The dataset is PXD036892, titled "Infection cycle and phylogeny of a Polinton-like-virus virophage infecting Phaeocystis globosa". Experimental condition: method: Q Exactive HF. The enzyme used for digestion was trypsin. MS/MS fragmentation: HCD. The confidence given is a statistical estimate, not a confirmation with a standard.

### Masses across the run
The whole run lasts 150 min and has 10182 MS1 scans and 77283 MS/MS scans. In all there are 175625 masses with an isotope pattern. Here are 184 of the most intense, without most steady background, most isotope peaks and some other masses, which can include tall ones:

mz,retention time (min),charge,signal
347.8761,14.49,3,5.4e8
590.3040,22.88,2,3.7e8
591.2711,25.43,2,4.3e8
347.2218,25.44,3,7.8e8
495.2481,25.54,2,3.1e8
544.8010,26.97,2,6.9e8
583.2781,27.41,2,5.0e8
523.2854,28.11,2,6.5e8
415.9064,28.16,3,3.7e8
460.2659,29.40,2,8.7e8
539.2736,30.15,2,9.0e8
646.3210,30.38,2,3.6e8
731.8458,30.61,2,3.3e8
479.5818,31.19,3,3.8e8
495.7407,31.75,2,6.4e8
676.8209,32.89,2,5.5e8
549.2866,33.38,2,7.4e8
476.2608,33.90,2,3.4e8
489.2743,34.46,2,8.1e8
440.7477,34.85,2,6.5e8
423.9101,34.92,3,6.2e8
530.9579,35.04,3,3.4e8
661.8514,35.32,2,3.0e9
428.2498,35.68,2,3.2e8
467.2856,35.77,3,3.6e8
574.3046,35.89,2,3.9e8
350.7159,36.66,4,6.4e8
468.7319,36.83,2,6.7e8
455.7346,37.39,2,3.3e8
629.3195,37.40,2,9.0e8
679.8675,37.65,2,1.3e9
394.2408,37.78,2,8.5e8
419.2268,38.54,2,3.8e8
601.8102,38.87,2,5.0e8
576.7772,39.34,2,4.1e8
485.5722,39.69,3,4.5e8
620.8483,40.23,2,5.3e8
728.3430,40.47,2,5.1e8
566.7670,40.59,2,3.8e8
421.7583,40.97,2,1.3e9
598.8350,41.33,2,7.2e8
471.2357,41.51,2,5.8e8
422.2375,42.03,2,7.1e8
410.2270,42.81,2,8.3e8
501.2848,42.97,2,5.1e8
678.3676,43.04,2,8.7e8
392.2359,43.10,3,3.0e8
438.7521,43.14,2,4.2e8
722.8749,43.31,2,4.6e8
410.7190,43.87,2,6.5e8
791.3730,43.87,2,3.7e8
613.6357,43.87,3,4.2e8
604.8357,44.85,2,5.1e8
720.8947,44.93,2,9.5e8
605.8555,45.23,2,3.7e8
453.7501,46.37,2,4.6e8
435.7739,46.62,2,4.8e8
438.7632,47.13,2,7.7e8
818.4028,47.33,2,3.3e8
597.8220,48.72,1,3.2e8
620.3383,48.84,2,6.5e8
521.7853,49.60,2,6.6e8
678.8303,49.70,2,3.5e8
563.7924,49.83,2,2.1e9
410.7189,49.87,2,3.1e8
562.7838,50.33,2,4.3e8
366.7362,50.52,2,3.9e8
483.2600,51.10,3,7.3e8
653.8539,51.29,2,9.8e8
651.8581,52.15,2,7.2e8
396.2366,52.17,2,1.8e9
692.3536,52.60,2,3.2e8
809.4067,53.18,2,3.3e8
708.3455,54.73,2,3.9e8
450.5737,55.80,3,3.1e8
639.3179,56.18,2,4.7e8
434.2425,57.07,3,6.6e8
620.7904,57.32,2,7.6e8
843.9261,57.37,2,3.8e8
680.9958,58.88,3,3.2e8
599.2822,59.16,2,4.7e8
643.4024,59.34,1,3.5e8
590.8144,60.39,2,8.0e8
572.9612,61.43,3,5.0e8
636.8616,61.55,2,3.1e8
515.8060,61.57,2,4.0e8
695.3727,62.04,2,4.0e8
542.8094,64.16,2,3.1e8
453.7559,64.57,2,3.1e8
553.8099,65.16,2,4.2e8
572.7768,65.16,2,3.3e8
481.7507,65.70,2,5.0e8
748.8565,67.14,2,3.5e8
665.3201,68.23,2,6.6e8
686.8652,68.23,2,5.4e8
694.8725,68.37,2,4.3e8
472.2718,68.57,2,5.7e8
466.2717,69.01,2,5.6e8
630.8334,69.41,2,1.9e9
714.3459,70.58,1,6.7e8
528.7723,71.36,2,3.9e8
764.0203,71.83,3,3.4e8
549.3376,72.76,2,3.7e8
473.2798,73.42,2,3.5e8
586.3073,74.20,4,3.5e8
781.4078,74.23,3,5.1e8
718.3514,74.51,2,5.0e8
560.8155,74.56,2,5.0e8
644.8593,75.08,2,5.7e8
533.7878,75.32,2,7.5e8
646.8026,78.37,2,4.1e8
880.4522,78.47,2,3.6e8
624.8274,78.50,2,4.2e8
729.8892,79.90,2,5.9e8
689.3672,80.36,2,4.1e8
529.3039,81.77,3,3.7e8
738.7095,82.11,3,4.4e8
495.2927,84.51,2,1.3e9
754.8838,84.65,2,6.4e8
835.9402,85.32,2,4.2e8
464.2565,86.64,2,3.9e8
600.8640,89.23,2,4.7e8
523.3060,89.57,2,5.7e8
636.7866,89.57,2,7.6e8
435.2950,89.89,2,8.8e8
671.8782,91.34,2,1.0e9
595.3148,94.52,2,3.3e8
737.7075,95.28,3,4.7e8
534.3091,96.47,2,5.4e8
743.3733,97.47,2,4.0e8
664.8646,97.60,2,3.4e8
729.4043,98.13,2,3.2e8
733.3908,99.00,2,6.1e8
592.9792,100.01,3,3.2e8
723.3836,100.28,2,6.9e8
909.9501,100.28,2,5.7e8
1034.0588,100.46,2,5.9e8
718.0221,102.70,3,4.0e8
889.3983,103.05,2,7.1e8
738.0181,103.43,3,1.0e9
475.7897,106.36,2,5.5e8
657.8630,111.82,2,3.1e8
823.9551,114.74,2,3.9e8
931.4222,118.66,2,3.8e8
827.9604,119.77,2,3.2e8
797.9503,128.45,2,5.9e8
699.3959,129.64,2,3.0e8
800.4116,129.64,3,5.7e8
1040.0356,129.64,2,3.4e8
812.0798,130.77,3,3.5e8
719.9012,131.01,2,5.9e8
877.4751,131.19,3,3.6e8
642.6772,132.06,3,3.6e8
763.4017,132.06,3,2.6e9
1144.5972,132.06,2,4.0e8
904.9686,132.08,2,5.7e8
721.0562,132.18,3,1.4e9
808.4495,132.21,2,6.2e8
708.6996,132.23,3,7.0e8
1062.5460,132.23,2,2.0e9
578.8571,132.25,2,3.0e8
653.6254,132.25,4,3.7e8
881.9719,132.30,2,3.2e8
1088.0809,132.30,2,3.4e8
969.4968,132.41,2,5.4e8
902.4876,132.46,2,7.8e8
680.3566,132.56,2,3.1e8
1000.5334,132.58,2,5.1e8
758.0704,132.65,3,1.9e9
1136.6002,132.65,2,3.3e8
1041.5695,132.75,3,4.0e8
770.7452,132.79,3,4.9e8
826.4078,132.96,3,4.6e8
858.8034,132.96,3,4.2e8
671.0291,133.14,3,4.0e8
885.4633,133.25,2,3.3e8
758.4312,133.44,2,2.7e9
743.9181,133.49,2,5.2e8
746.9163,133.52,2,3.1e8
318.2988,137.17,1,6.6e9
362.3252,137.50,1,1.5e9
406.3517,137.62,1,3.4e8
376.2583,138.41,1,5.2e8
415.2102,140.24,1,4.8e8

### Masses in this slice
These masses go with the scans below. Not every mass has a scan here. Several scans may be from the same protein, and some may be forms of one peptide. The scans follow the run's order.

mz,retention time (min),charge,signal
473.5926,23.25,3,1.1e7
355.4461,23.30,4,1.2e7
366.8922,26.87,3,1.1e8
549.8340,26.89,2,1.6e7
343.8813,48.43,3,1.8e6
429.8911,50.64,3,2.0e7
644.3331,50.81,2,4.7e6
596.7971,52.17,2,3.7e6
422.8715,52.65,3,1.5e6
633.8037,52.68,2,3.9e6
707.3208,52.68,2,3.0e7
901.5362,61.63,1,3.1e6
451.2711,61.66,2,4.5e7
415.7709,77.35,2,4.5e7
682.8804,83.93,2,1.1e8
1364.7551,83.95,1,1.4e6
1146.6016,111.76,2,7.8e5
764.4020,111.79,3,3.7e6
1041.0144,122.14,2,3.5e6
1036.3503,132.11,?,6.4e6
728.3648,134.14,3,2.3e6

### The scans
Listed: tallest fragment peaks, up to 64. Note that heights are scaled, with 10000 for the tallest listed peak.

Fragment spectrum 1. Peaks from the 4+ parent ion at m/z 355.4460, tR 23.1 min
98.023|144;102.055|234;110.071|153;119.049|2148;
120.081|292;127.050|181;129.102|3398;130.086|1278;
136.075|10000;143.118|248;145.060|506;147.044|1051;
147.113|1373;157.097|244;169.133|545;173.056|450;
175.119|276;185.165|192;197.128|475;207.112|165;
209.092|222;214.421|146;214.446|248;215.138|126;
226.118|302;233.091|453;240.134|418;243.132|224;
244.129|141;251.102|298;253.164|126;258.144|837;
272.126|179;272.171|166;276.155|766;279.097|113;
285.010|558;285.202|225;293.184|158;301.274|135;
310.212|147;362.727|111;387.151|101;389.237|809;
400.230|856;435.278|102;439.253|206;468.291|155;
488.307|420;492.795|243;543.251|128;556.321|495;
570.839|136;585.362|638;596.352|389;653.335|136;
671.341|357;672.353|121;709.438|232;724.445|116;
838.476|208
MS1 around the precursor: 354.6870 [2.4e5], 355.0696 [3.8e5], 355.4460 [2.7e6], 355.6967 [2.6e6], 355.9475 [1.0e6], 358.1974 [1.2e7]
Interpreted peaks:
102.055	imm(E)
129.102	y1-18
130.086	y1-17
136.075	imm(Y)
145.060	internal DG-28
147.113	y1
157.097	internal GV
169.133	internal PV-28
173.056	internal DG
197.128	internal PV
215.138	internal IE-28
243.132	internal IE
251.102	a2
258.144	y2-18
272.126	internal DGV
276.155	y2
279.097	b2
285.202	internal RK
293.184	y5^2
310.212	internal PVI
387.151	internal DGVD
389.237	y3
400.230	internal DRK
435.278	y7^2
439.253	internal PVIE
488.307	y4
492.795	y8^2
570.839	y10^2
585.362	y5
Shortlist:
1. YDGVDRKPVIEK - 0.99

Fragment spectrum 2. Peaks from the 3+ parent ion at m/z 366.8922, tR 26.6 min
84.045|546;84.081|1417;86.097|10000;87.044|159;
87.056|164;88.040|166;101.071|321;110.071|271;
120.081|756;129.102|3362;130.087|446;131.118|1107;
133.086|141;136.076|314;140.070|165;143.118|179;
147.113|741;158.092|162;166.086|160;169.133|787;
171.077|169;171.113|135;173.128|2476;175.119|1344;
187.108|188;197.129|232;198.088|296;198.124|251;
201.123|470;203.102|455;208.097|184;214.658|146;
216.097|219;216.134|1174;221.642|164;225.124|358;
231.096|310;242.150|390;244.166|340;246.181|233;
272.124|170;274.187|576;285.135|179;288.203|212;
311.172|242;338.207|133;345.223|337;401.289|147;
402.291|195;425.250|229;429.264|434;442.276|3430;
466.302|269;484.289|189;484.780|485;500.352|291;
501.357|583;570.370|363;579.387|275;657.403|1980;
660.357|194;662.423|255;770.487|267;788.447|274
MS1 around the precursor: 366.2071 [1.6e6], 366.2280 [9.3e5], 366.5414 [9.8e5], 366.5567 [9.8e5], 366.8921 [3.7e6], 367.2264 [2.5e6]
Interpreted peaks:
84.045	imm(Q-17)
84.081	imm(K-17)
86.097	imm(L/I)
101.071	imm(Q)
143.118	internal GL-28
158.092	y1-17
171.113	internal GL
173.128	internal SI-28
175.119	y1
198.088	internal QS-18
198.124	internal SK-18
201.123	internal SI
216.097	internal QS
216.134	internal SK
221.642	y4^2
225.124	b2-17
242.150	b2
288.203	y2
311.172	b3-18
345.223	y3
425.250	y4-17
429.264	y8^2
442.276	y4
484.289	y9-18^2
484.780	y9-17^2
570.370	y5
770.487	y7
Shortlist:
1. IQSISKPGLR - 0.99

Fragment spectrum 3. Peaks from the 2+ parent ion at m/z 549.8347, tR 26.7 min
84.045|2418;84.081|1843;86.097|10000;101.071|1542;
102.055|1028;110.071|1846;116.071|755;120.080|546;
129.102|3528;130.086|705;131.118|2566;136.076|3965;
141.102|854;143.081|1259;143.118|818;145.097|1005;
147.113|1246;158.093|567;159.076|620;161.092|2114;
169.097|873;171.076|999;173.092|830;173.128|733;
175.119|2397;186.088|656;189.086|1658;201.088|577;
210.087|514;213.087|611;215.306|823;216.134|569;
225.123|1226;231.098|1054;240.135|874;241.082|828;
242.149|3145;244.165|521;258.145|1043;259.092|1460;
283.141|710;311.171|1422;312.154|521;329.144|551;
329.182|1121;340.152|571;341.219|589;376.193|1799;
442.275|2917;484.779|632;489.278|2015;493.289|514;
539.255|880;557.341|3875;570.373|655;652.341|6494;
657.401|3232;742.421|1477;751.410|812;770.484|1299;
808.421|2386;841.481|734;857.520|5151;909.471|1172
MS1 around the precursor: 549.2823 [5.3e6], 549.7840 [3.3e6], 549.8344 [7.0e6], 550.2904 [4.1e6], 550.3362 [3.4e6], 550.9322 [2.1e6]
Same neutral mass as scan 2, at another charge and at about the same time. The peaks in common include that scan's b2, y1, y4, y5 and y7.
Interpreted peaks:
84.045	imm(Q-17)
84.081	imm(K-17)
86.097	imm(L/I)
101.071	imm(Q)
158.093	y1-17
175.119	y1
225.123	b2-17
242.149	b2
311.171	b3-18
312.154	b3-17
329.182	b3
442.275	y4
484.779	y9-17^2
493.289	y9^2
570.373	y5
657.401	b6
770.484	y7
857.520	y8
Shortlist:
1. IQSISKPGLR - 0.99

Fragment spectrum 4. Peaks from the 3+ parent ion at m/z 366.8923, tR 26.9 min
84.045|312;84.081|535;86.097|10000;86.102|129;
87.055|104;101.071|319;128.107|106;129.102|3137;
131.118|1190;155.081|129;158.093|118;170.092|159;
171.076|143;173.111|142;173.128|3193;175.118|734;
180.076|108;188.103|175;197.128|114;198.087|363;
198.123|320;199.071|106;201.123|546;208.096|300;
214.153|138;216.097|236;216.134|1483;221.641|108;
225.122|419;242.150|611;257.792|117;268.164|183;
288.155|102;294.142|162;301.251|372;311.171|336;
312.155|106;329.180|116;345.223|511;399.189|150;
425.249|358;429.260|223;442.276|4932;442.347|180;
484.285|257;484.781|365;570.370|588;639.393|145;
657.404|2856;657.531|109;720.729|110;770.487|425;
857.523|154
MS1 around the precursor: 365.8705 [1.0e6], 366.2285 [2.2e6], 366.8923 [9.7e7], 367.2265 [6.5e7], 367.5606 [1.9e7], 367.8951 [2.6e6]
Same neutral mass as scan 3, at another charge and at about the same time. Shared peaks include that scan's b2, b3, y1, y4, y5, y7 and y8.
Interpreted peaks:
84.045	imm(Q-17)
84.081	imm(K-17)
86.097	imm(L/I)
101.071	imm(Q)
155.081	internal PG
158.093	y1-17
173.128	internal SI-28
175.118	y1
188.103	internal QS-28
198.087	internal QS-18
198.123	internal SK-18
201.123	internal SI
214.153	a2
216.097	internal QS
216.134	internal SK
221.641	y4^2
225.122	b2-17
242.150	b2
268.164	internal PGL
288.155	internal SIS
311.171	b3-18
312.155	b3-17
329.180	b3
345.223	y3
425.249	y4-17
429.260	y8^2
442.276	y4
484.285	y9-18^2
484.781	y9-17^2
570.370	y5
770.487	y7
857.523	y8
Shortlist:
1. IQSISKPGLR - 0.99

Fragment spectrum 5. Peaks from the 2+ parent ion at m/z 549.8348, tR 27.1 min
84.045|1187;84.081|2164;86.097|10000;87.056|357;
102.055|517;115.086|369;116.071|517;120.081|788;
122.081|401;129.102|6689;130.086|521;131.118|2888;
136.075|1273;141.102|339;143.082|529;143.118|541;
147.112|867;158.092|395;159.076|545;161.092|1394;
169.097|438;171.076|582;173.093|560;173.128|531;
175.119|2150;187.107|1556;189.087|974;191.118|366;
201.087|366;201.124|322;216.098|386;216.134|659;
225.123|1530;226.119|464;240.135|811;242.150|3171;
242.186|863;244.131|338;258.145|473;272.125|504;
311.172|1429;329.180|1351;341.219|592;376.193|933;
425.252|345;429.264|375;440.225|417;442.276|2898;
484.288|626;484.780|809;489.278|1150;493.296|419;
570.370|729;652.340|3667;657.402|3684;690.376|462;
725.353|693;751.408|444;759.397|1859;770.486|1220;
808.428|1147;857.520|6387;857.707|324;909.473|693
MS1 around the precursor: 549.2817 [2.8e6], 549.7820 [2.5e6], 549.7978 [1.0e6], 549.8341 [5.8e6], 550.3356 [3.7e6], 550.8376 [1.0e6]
The same neutral mass as scan 4, at another charge and at about the same time. Recurring here: that scan's b2, b3, y1, y4, y5, y7, y8 and y8^2.
Interpreted peaks:
84.045	imm(Q-17)
84.081	imm(K-17)
86.097	imm(L/I)
158.092	y1-17
173.128	internal SI-28
175.119	y1
201.124	internal SI
216.098	internal QS
216.134	internal SK
225.123	b2-17
242.150	b2
311.172	b3-18
329.180	b3
425.252	y4-17
429.264	y8^2
442.276	y4
484.288	y9-18^2
484.780	y9-17^2
493.296	y9^2
570.370	y5
770.486	y7
857.520	y8
Shortlist:
1. IQSISKPGLR - 0.99

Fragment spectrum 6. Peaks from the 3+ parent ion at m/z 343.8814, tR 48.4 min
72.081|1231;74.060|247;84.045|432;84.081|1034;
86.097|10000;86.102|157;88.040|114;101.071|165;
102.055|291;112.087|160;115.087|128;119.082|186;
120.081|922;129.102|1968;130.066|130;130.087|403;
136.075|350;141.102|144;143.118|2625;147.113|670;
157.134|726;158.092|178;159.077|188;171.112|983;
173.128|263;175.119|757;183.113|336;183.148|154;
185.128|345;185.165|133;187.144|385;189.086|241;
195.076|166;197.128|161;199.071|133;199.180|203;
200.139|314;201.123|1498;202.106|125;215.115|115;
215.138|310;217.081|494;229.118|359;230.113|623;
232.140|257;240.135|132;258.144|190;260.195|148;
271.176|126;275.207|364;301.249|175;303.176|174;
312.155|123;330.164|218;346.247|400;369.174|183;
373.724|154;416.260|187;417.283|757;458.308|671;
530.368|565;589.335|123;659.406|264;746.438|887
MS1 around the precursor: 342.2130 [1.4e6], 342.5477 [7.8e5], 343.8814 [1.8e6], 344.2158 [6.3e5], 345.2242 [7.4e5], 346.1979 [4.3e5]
Interpreted peaks:
74.060	y1^2
84.045	imm(E-18)
84.081	imm(K-17)
86.097	imm(L/I)
102.055	imm(E)
129.102	y1-18
130.087	y1-17
143.118	a2
147.113	y1
157.134	internal LA-28
171.112	b2
173.128	internal LS-28
183.113	internal LS-18
185.128	internal LA
189.086	internal SE-28
199.071	internal SE-18
200.139	internal AK
201.123	internal LS
217.081	internal SE
240.135	internal GLS-18
258.144	internal GLS
271.176	internal AAK
275.207	y2
312.155	internal LSE-18
330.164	internal LSE
346.247	y3
373.724	y7^2
417.283	y4
530.368	y5
659.406	y6
746.438	y7
Shortlist:
1. LGLSELAAKK - 0.99

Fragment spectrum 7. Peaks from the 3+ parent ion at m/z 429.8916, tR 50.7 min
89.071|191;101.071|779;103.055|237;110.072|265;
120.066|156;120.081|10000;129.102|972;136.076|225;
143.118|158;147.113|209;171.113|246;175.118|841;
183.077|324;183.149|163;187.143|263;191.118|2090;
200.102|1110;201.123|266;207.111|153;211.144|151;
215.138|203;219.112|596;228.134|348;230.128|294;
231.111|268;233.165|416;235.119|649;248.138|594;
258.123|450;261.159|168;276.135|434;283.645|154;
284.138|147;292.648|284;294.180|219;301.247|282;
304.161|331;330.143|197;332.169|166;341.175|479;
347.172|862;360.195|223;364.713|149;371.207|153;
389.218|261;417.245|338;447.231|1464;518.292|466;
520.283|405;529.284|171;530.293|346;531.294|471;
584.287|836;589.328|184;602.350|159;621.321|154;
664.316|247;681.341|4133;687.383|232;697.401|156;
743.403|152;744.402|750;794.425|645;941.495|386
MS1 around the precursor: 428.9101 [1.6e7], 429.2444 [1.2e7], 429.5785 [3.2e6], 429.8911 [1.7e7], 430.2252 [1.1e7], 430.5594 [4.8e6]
Interpreted peaks:
101.071	imm(Q)
110.072	imm(H)
120.081	imm(F)
175.118	y1
183.149	internal LP-28
191.118	a2
200.102	internal AQ
211.144	internal LP
219.112	b2
233.165	internal FL-28
235.119	internal PH
248.138	internal QF-28
261.159	internal FL
276.135	internal QF
283.645	y5-18^2
284.138	y5-17^2
292.648	y5^2
330.143	b3-17
332.169	y6-18^2
341.175	y6^2
347.172	b3
360.195	y3
389.218	internal QFL
447.231	y4
584.287	y5
664.316	y6-17
681.341	y6
794.425	y7
941.495	y8
Shortlist:
1. FAQFLPHSQGR - 0.99

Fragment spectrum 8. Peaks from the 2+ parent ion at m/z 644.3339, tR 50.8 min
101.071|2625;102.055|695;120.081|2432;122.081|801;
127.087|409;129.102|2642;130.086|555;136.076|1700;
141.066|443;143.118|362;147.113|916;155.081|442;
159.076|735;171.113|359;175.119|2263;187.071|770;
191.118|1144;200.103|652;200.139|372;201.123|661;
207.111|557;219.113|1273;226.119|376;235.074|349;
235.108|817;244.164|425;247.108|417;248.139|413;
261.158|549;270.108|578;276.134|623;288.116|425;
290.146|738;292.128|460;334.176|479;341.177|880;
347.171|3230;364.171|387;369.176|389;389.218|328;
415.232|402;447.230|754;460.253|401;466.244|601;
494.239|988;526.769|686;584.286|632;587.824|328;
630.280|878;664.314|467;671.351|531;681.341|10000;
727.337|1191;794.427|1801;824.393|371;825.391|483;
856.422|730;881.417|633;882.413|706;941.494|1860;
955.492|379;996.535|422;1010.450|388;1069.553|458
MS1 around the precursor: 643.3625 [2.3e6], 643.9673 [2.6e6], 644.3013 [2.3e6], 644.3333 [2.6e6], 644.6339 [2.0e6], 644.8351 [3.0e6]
The same neutral mass as scan 7, at another charge and at about the same time. Shared peaks include that scan's b3, y1, y4, y5, y6, y6^2, y7 and y8.
Interpreted peaks:
101.071	imm(Q)
120.081	imm(F)
175.119	y1
191.118	a2
200.103	internal AQ
219.113	b2
248.139	internal QF-28
261.158	internal FL
276.134	internal QF
341.177	y6^2
347.171	b3
389.218	internal QFL
447.230	y4
460.253	internal AQFL
466.244	a4
494.239	b4
526.769	y9-17^2
584.286	y5
664.314	y6-17
681.341	y6
794.427	y7
941.494	y8
1069.553	y9
Shortlist:
1. FAQFLPHSQGR - 0.99

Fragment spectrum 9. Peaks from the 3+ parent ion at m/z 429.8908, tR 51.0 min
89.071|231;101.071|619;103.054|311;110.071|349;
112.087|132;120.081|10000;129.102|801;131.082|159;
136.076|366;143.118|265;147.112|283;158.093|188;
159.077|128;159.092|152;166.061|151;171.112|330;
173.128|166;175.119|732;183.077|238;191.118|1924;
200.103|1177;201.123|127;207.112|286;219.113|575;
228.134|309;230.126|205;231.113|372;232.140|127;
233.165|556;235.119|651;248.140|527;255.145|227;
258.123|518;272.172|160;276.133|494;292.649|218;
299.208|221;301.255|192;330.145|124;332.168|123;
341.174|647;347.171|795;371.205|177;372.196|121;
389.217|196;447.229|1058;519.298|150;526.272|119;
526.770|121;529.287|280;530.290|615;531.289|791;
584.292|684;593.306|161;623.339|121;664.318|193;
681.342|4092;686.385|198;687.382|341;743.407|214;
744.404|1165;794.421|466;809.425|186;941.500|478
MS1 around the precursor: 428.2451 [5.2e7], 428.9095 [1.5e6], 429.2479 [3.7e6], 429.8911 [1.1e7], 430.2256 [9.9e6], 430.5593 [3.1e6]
The same precursor as scan 7 and at about the same time. Recurring here: that scan's y1, y4, y5, y5^2, y6, y6^2, y7 and y8.
Interpreted peaks:
101.071	imm(Q)
110.071	imm(H)
112.087	imm(R-17)
120.081	imm(F)
158.093	y1-17
175.119	y1
191.118	a2
200.103	internal AQ
219.113	b2
232.140	y2
235.119	internal PH
248.140	internal QF-28
276.133	internal QF
292.649	y5^2
330.145	b3-17
332.168	y6-18^2
341.174	y6^2
347.171	b3
389.217	internal QFL
447.229	y4
526.272	y9-18^2
526.770	y9-17^2
584.292	y5
664.318	y6-17
681.342	y6
794.421	y7
941.500	y8
Shortlist:
1. FAQFLPHSQGR - 0.99

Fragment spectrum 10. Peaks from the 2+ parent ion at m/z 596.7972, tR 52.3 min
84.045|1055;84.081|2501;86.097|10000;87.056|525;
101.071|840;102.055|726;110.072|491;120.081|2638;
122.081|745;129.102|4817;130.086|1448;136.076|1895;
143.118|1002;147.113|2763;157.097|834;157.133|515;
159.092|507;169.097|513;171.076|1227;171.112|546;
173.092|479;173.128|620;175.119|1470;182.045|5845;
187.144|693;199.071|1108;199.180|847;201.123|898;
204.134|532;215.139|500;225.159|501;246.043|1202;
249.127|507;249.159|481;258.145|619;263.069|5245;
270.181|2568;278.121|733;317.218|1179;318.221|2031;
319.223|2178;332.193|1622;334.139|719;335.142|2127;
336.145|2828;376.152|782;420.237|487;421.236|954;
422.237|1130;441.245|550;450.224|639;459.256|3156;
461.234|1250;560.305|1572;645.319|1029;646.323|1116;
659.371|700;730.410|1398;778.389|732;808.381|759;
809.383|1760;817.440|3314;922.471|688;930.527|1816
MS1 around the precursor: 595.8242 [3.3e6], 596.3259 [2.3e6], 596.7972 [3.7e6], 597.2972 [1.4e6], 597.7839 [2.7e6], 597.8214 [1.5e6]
Interpreted peaks:
84.045	imm(E-18)
84.081	imm(K-17)
86.097	imm(L/I)
101.071	imm(Q)
102.055	imm(E)
129.102	y1-18
130.086	y1-17
147.113	y1
199.071	b2-64
258.145	y2-17
263.069	b2
270.181	internal AVV
332.193	y3
376.152	b3
461.234	y4
560.305	y5
659.371	y6
730.410	y7
817.440	y8
930.527	y9
Shortlist:
1. DM[+15.9949]LSAVVEGQK - 0.99

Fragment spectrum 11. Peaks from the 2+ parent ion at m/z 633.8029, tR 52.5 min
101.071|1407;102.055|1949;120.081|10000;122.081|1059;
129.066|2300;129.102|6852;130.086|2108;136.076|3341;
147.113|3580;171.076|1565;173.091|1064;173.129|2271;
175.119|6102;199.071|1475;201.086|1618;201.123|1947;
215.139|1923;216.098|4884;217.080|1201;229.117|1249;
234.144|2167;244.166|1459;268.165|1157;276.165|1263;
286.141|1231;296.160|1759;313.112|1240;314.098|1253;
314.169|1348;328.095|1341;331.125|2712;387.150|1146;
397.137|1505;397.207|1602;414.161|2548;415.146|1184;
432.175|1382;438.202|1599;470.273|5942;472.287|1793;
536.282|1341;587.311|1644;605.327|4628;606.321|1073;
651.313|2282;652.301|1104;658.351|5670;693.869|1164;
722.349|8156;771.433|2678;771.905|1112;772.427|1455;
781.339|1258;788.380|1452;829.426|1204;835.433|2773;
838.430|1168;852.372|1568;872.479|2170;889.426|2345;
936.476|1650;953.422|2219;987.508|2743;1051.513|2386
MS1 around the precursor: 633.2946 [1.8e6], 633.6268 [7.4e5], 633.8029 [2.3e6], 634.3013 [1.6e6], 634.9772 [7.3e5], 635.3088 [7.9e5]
Interpreted peaks:
175.119	y1
199.071	b2-17
216.098	b2
276.165	y2
313.112	b3-18
314.098	b3-17
331.125	b3
414.161	b4-18
415.146	b4-17
432.175	b4
472.287	y4-64
536.282	y4
587.311	y5-64
651.313	y5
658.351	y6-64
722.349	y6
771.433	y7-64
835.433	y7
872.479	y8-64
936.476	y8
987.508	y9-64
1051.513	y9
Shortlist:
1. TNDTIADM[+15.9949]LTR - 0.99

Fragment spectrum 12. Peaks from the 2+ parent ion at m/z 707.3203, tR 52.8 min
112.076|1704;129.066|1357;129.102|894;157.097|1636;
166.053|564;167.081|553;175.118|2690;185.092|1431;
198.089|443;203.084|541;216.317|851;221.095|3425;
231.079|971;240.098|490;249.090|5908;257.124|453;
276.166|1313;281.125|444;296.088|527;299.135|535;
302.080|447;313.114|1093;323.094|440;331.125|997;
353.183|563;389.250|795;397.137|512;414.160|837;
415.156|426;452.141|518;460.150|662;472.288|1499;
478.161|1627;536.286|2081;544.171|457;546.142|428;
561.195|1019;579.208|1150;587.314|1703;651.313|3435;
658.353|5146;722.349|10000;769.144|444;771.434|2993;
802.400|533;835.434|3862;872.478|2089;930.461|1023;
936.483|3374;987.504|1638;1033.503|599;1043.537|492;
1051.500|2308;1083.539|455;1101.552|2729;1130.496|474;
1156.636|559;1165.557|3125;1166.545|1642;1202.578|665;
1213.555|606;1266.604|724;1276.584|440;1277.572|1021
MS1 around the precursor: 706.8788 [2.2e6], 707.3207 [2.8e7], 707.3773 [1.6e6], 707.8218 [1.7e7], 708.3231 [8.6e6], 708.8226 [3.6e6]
Against scan 11, this peptide measures about 147.03 Da heavier. Shared peaks include scan 11's y1, y2, y4, y5, y6, y7, y8 and y9. Shifted by that mass: scan 11's b3 to 478.161 (b4 here), b4 to 579.208 (b5 here).
Interpreted peaks:
175.118	y1
185.092	b2-64
221.095	a2
231.079	b2-18
249.090	b2
276.166	y2
299.135	b3-64
313.114	internal TND-18
331.125	internal TND
389.250	y3
414.160	b4-64
460.150	b4-18
472.288	y4-64
478.161	b4
536.286	y4
561.195	b5-18
579.208	b5
587.314	y5-64
651.313	y5
658.353	y6-64
722.349	y6
771.434	y7-64
835.434	y7
872.478	y8-64
936.483	y8
987.504	y9-64
1033.503	y9-18
1051.500	y9
1101.552	y10-64
1165.557	y10
1266.604	y11
Shortlist:
1. M[+15.9949]TNDTIADM[+15.9949]LTR - 0.99

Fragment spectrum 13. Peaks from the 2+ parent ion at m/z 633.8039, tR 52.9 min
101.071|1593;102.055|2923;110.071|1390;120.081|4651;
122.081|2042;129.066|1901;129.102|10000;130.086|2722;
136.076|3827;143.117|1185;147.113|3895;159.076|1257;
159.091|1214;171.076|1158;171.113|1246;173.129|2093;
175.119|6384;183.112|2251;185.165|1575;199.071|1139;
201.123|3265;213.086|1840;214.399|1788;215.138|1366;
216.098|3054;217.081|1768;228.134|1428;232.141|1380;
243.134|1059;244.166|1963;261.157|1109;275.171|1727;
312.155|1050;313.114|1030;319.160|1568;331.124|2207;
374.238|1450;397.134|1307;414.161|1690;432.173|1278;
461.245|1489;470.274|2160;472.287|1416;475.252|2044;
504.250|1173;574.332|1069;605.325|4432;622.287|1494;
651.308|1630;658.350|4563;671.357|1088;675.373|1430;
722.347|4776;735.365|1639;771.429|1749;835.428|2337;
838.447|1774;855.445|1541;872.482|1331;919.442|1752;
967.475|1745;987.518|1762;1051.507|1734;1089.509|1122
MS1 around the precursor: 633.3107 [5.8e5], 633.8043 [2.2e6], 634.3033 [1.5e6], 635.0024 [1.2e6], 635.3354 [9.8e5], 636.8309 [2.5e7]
Same precursor as scan 11 and at about the same time. Recurring here: that scan's b2, b3, b4, y1, y5, y6, y7 and y9.
Interpreted peaks:
175.119	y1
199.071	b2-17
216.098	b2
313.114	b3-18
331.124	b3
414.161	b4-18
432.173	b4
472.287	y4-64
651.308	y5
658.350	y6-64
722.347	y6
835.428	y7
872.482	y8-64
919.442	y8-17
1051.507	y9
Shortlist:
1. TNDTIADM[+15.9949]LTR - 0.99

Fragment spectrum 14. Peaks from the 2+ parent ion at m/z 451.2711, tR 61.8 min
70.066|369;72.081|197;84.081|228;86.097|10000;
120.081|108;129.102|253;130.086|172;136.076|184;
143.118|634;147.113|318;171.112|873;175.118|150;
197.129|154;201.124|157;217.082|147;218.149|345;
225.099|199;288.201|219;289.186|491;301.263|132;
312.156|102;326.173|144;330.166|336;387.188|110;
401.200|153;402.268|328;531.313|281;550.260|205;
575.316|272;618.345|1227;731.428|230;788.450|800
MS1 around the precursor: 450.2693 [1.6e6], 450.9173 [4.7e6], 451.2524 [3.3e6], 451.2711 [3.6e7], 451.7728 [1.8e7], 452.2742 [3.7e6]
Compared with scan 6, the neutral mass is about 128.09 Da lighter. Recurring here: scan 6's b2 and y1. Moved by the same mass: that scan's y3 to 218.149 (y2 here), y4 to 289.186 (y3 here), y5 to 402.268 (y4 here), y6 to 531.313 (y5 here), y7 to 618.345 (y6 here).
Interpreted peaks:
84.081	imm(K-17)
86.097	imm(L/I)
129.102	y1-18
130.086	y1-17
143.118	a2
147.113	y1
171.112	b2
201.124	y2-17
217.082	internal SE
218.149	y2
289.186	y3
312.156	internal LSE-18
330.166	internal LSE
387.188	internal GLSE
401.200	internal SELA
402.268	y4
531.313	y5
618.345	y6
731.428	y7
788.450	y8
Shortlist:
1. LGLSELAAK - 0.99

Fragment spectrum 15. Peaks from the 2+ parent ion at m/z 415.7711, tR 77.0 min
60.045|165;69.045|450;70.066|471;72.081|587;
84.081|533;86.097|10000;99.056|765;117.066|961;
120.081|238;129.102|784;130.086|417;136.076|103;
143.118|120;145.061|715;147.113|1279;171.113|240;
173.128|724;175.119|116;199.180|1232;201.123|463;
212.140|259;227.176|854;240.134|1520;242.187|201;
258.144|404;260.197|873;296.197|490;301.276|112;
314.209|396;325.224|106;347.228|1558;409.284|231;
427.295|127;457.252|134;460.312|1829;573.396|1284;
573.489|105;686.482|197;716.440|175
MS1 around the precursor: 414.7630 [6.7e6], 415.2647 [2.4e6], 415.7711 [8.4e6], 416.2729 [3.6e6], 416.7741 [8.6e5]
Interpreted peaks:
60.045	imm(S)
84.081	imm(K-17)
86.097	imm(L/I)
117.066	a2
129.102	y1-18
130.086	y1-17
145.061	b2
147.113	y1
173.128	internal SL-28
199.180	internal LL-28
201.123	internal SL
227.176	internal LL
240.134	b3-18
242.187	y2-18
258.144	b3
260.197	y2
296.197	internal SLL-18
314.209	internal SLL
347.228	y3
460.312	y4
573.396	y5
686.482	y6
Shortlist:
1. GSLLISLK - 0.95

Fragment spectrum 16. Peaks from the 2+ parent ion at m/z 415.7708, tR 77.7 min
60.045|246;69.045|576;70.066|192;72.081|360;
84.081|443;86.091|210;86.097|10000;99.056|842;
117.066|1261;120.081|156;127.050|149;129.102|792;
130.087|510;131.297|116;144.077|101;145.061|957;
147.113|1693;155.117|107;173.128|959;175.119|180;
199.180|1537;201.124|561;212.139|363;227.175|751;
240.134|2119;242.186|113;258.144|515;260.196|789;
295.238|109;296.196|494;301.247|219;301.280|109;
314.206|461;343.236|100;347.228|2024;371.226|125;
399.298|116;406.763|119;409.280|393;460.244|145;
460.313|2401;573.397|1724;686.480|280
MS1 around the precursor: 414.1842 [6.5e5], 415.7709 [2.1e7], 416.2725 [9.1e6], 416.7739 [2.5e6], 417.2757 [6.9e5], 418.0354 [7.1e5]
Same precursor as scan 15. Shared peaks include that scan's b2, b3, y1, y2, y3, y4, y5 and y6.
Interpreted peaks:
60.045	imm(S)
84.081	imm(K-17)
86.097	imm(L/I)
117.066	a2
127.050	b2-18
129.102	y1-18
130.087	y1-17
145.061	b2
147.113	y1
173.128	internal SL-28
199.180	internal LL-28
201.124	internal SL
227.175	internal LL
240.134	b3-18
242.186	y2-18
258.144	b3
260.196	y2
296.196	internal SLL-18
314.206	internal SLL
343.236	a4
347.228	y3
371.226	b4
406.763	precursor-18^2
460.313	y4
573.397	y5
686.480	y6
Shortlist:
1. GSLLISLK - 0.95

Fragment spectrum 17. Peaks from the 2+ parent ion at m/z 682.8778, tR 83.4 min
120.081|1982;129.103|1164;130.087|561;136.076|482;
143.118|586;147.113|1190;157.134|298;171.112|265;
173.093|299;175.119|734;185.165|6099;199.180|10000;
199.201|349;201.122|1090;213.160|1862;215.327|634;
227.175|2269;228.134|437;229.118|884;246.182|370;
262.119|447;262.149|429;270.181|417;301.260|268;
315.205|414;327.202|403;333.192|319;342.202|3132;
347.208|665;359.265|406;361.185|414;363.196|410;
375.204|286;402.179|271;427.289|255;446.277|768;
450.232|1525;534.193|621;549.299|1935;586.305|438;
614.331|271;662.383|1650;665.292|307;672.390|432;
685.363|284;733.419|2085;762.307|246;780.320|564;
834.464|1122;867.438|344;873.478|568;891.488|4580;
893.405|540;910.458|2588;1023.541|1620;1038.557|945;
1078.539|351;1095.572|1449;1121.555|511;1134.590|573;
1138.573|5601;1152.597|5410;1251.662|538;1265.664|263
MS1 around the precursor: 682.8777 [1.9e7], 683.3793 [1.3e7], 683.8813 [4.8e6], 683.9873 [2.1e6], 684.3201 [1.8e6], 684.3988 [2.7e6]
Interpreted peaks:
120.081	imm(F)
143.118	internal LG-28
171.112	internal LG
173.093	internal TA
175.119	y1
185.165	a2
213.160	b2
228.134	internal LGG
262.119	internal GGF
262.149	y2
270.181	b3
327.202	b4
363.196	y3
375.204	internal LGGF
450.232	y4
549.299	y5
614.331	b7-18
662.383	y6
685.363	b8-18
733.419	y7
834.464	y8
873.478	y9-18
891.488	y9
1038.557	y10
1078.539	y11-17
1095.572	y11
1134.590	y12-18
1152.597	y12
Shortlist:
1. VLGGFGTAIVSTSR - 0.99

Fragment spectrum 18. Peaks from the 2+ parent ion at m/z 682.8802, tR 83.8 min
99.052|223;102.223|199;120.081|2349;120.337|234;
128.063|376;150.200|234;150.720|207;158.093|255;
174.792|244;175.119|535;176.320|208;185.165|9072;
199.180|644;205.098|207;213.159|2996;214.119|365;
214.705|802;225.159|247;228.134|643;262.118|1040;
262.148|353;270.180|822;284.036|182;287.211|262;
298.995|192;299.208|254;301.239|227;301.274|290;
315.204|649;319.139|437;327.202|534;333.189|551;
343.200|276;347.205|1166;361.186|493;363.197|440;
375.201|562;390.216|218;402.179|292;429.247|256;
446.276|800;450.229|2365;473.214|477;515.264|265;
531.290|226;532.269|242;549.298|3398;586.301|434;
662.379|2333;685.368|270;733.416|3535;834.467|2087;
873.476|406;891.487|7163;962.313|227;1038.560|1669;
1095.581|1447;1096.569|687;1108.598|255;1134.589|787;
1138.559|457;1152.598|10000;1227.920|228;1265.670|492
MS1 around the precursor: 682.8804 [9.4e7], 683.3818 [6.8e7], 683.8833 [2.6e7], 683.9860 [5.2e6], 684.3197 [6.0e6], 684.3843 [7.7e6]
The same precursor as scan 17 and at about the same time. Shared peaks include that scan's y5, y6, y7, y8, y9, y10, y11 and y12.
Interpreted peaks:
120.081	imm(F)
158.093	y1-17
175.119	y1
185.165	a2
205.098	internal GF
213.159	b2
228.134	internal LGG
262.118	internal GGF
262.148	y2
270.180	b3
299.208	a4
319.139	internal GGFG
327.202	b4
343.200	internal GTAI
363.197	y3
375.201	internal LGGF
450.229	y4
531.290	b6
532.269	y5-17
549.298	y5
662.379	y6
685.368	b8-18
733.416	y7
834.467	y8
873.476	y9-18
891.487	y9
1038.560	y10
1095.581	y11
1134.589	y12-18
1152.598	y12
1265.670	y13
Shortlist:
1. VLGGFGTAIVSTSR - 0.99

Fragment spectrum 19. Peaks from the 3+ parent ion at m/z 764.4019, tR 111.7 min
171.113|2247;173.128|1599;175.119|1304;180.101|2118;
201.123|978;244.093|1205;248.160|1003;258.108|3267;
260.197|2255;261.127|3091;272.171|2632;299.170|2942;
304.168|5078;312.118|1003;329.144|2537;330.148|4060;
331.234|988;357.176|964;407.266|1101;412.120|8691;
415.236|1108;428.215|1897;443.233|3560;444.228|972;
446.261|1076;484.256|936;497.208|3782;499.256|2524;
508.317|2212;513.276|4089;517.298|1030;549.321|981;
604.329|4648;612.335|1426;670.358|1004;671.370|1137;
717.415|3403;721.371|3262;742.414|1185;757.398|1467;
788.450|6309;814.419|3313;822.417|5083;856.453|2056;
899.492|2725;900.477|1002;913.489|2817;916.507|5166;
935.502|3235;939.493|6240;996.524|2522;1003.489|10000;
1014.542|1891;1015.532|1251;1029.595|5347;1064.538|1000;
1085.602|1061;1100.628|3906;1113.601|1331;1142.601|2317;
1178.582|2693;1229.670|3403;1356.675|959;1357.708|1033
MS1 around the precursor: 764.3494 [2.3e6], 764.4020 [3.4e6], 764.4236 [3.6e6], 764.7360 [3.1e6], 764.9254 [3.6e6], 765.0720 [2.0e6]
Interpreted peaks:
248.160	y2
357.176	internal NEL
499.256	b9-17^2
513.276	b4
549.321	y5
721.371	y7
757.398	b6
814.419	b7
822.417	y8
913.489	b8
935.502	y9
996.524	b9-18
1014.542	b9
1064.538	y10
1085.602	a10
1113.601	b10
1178.582	y11
1356.675	b12
Shortlist:
1. NRLEPFGVTVNELTGDSTLTK - 0.99

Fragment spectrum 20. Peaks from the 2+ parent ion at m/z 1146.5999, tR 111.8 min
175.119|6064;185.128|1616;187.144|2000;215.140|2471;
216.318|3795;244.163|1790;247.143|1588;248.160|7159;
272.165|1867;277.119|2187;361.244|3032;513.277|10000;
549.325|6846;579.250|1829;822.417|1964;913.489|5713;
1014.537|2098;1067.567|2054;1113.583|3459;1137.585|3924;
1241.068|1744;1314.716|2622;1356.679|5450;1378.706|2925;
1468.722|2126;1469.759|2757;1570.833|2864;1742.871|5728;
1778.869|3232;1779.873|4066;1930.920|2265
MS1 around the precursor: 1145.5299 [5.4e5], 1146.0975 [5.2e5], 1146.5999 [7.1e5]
Interpreted peaks:
187.144	internal LT-28
215.140	internal LT
248.160	y2
361.244	y3
513.277	b4
549.325	y5
822.417	y8
913.489	b8
1014.537	b9
1137.585	precursor-17^2
1356.679	b12
1378.706	y13
1469.759	b13
1570.833	b14
1742.871	b16
1930.920	b18
Shortlist:
1. NRLEPFGVTVNELTGDSTLTK as its M+1 isotope - 0.99

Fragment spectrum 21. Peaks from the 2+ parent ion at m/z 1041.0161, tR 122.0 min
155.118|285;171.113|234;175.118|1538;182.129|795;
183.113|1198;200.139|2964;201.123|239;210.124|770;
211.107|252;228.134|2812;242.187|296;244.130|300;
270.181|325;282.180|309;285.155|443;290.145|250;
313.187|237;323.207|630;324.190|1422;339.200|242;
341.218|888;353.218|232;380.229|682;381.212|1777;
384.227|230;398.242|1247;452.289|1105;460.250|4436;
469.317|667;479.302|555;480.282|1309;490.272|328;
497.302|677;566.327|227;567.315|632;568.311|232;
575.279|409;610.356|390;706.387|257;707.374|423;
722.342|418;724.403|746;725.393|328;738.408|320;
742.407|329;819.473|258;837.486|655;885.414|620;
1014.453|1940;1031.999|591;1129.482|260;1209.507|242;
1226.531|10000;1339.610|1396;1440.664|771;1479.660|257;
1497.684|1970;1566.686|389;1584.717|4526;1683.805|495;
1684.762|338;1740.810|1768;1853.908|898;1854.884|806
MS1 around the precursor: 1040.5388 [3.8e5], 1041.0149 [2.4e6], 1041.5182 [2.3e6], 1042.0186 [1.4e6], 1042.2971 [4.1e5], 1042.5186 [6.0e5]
Interpreted peaks: no ion series assigned
Shortlist: not identified

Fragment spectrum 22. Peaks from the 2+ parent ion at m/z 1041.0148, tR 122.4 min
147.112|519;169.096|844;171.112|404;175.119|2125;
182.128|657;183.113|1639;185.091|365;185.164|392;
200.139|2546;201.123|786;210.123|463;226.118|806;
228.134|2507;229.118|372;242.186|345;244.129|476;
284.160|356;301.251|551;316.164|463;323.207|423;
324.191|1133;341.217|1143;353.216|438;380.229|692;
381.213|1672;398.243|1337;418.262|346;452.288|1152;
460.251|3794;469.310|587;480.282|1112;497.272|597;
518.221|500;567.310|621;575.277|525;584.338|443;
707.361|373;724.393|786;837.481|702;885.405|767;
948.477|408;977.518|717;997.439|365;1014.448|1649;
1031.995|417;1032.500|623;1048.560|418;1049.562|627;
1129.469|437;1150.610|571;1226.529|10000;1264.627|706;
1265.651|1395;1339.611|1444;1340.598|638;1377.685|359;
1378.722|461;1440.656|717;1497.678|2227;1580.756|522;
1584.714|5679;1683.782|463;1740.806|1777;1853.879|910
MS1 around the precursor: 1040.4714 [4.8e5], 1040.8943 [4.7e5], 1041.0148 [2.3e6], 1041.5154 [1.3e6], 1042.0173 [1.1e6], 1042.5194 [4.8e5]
Interpreted peaks: no ion series assigned
Shortlist: unassigned

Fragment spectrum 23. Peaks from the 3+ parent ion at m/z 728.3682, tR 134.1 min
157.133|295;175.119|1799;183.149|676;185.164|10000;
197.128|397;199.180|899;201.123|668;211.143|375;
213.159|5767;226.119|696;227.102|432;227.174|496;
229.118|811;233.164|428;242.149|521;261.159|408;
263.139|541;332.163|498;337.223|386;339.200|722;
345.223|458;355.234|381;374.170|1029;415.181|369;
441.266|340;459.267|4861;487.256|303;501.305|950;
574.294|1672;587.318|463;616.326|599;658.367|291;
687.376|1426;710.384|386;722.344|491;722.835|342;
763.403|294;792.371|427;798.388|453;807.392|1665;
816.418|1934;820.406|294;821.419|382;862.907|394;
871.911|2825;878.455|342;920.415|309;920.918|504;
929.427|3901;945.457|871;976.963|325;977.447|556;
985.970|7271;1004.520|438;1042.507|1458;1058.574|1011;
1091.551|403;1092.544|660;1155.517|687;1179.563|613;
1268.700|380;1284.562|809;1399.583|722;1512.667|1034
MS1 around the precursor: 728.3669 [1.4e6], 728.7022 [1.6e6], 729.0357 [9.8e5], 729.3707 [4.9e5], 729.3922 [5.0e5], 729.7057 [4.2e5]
Interpreted peaks:
175.119	y1
185.164	a2
199.180	internal LL-28
201.123	internal LD-28
213.159	b2
227.174	internal LL
229.118	internal LD
345.223	y3
415.181	internal LDEG
441.266	b4
459.267	y4
574.294	y5
687.376	y6
722.344	y12^2
798.388	y14-18^2
807.392	y14^2
816.418	y7
862.907	y15-18^2
871.911	y15^2
920.415	y16-18^2
920.918	y16-17^2
929.427	y16^2
945.457	y8
976.963	y17-18^2
977.447	y17-17^2
985.970	y17^2
1004.520	b9
1042.507	y18^2
1091.551	b10
1179.563	y10
Shortlist:
1. VLLDEGLIESFEELDNGLR with a sodium ion in place of a proton (+21.982 Da) (unlocalised) - 0.90

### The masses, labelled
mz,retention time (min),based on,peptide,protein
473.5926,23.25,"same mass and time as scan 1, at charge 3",YDGVDRKPVIEK,rps8
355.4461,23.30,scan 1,YDGVDRKPVIEK,rps8
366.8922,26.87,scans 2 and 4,IQSISKPGLR,rps8
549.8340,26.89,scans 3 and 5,IQSISKPGLR,rps8
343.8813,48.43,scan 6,LGLSELAAKK,Uncharacterized protein (A0A7S0I1X1)
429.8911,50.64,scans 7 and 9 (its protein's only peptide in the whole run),FAQFLPHSQGR,Small ribosomal subunit protein uS7 domain-containing protein (A0A7S1HQ48) (rests on one peptide)
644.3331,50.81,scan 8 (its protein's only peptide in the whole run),FAQFLPHSQGR,Small ribosomal subunit protein uS7 domain-containing protein (A0A7S1HQ48) (rests on one peptide)
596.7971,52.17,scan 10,DM[+15.9949]LSAVVEGQK,Helicase ATP-binding domain-containing protein (A0A7S0HQI1)
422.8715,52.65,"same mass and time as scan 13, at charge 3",TNDTIADM[+15.9949]LTR,rps8
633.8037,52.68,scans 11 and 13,TNDTIADM[+15.9949]LTR,rps8
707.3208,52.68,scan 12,M[+15.9949]TNDTIADM[+15.9949]LTR,rps8
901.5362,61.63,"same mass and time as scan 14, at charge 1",LGLSELAAK,Uncharacterized protein (A0A7S0I1X1)
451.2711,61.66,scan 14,LGLSELAAK,Uncharacterized protein (A0A7S0I1X1)
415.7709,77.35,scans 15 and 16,GSLLISLK,rps8
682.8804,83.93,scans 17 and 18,VLGGFGTAIVSTSR,rps8
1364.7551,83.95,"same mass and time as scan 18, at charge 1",VLGGFGTAIVSTSR,rps8
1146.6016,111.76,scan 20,NRLEPFGVTVNELTGDSTLTK as its M+1 isotope,Helicase ATP-binding domain-containing protein (A0A7S0HQI1)
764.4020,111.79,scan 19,NRLEPFGVTVNELTGDSTLTK,Helicase ATP-binding domain-containing protein (A0A7S0HQI1)
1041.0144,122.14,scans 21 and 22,no label,-
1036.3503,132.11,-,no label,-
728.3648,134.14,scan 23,"VLLDEGLIESFEELDNGLR and a sodium ion in place of a proton (+21.982 Da), position not fixed by the fragments",rps8

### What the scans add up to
- Scans 1, 2, 3, 4, 5, 11, 12, 13, 15, 16, 17, 18 and 23: 7 peptides of Small ribosomal subunit protein uS8c (rps8, R9ZU21, Phaeocystis globosa). These scans cover residues 1-12, 38-86 and 97-110 of its 132 residues.
- Scans 6 and 14: 2 peptides of Uncharacterized protein (PANT1444_LOCUS19509, A0A7S0I1X1, Phaeocystis antarctica). These scans cover residues 118-127 of its 462 residues.
- Scans 10, 19 and 20: 2 peptides of Helicase ATP-binding domain-containing protein (PANT1444_LOCUS15776, A0A7S0HQI1, Phaeocystis antarctica). These scans cover residues 403-413 and 570-590 of its 591 residues.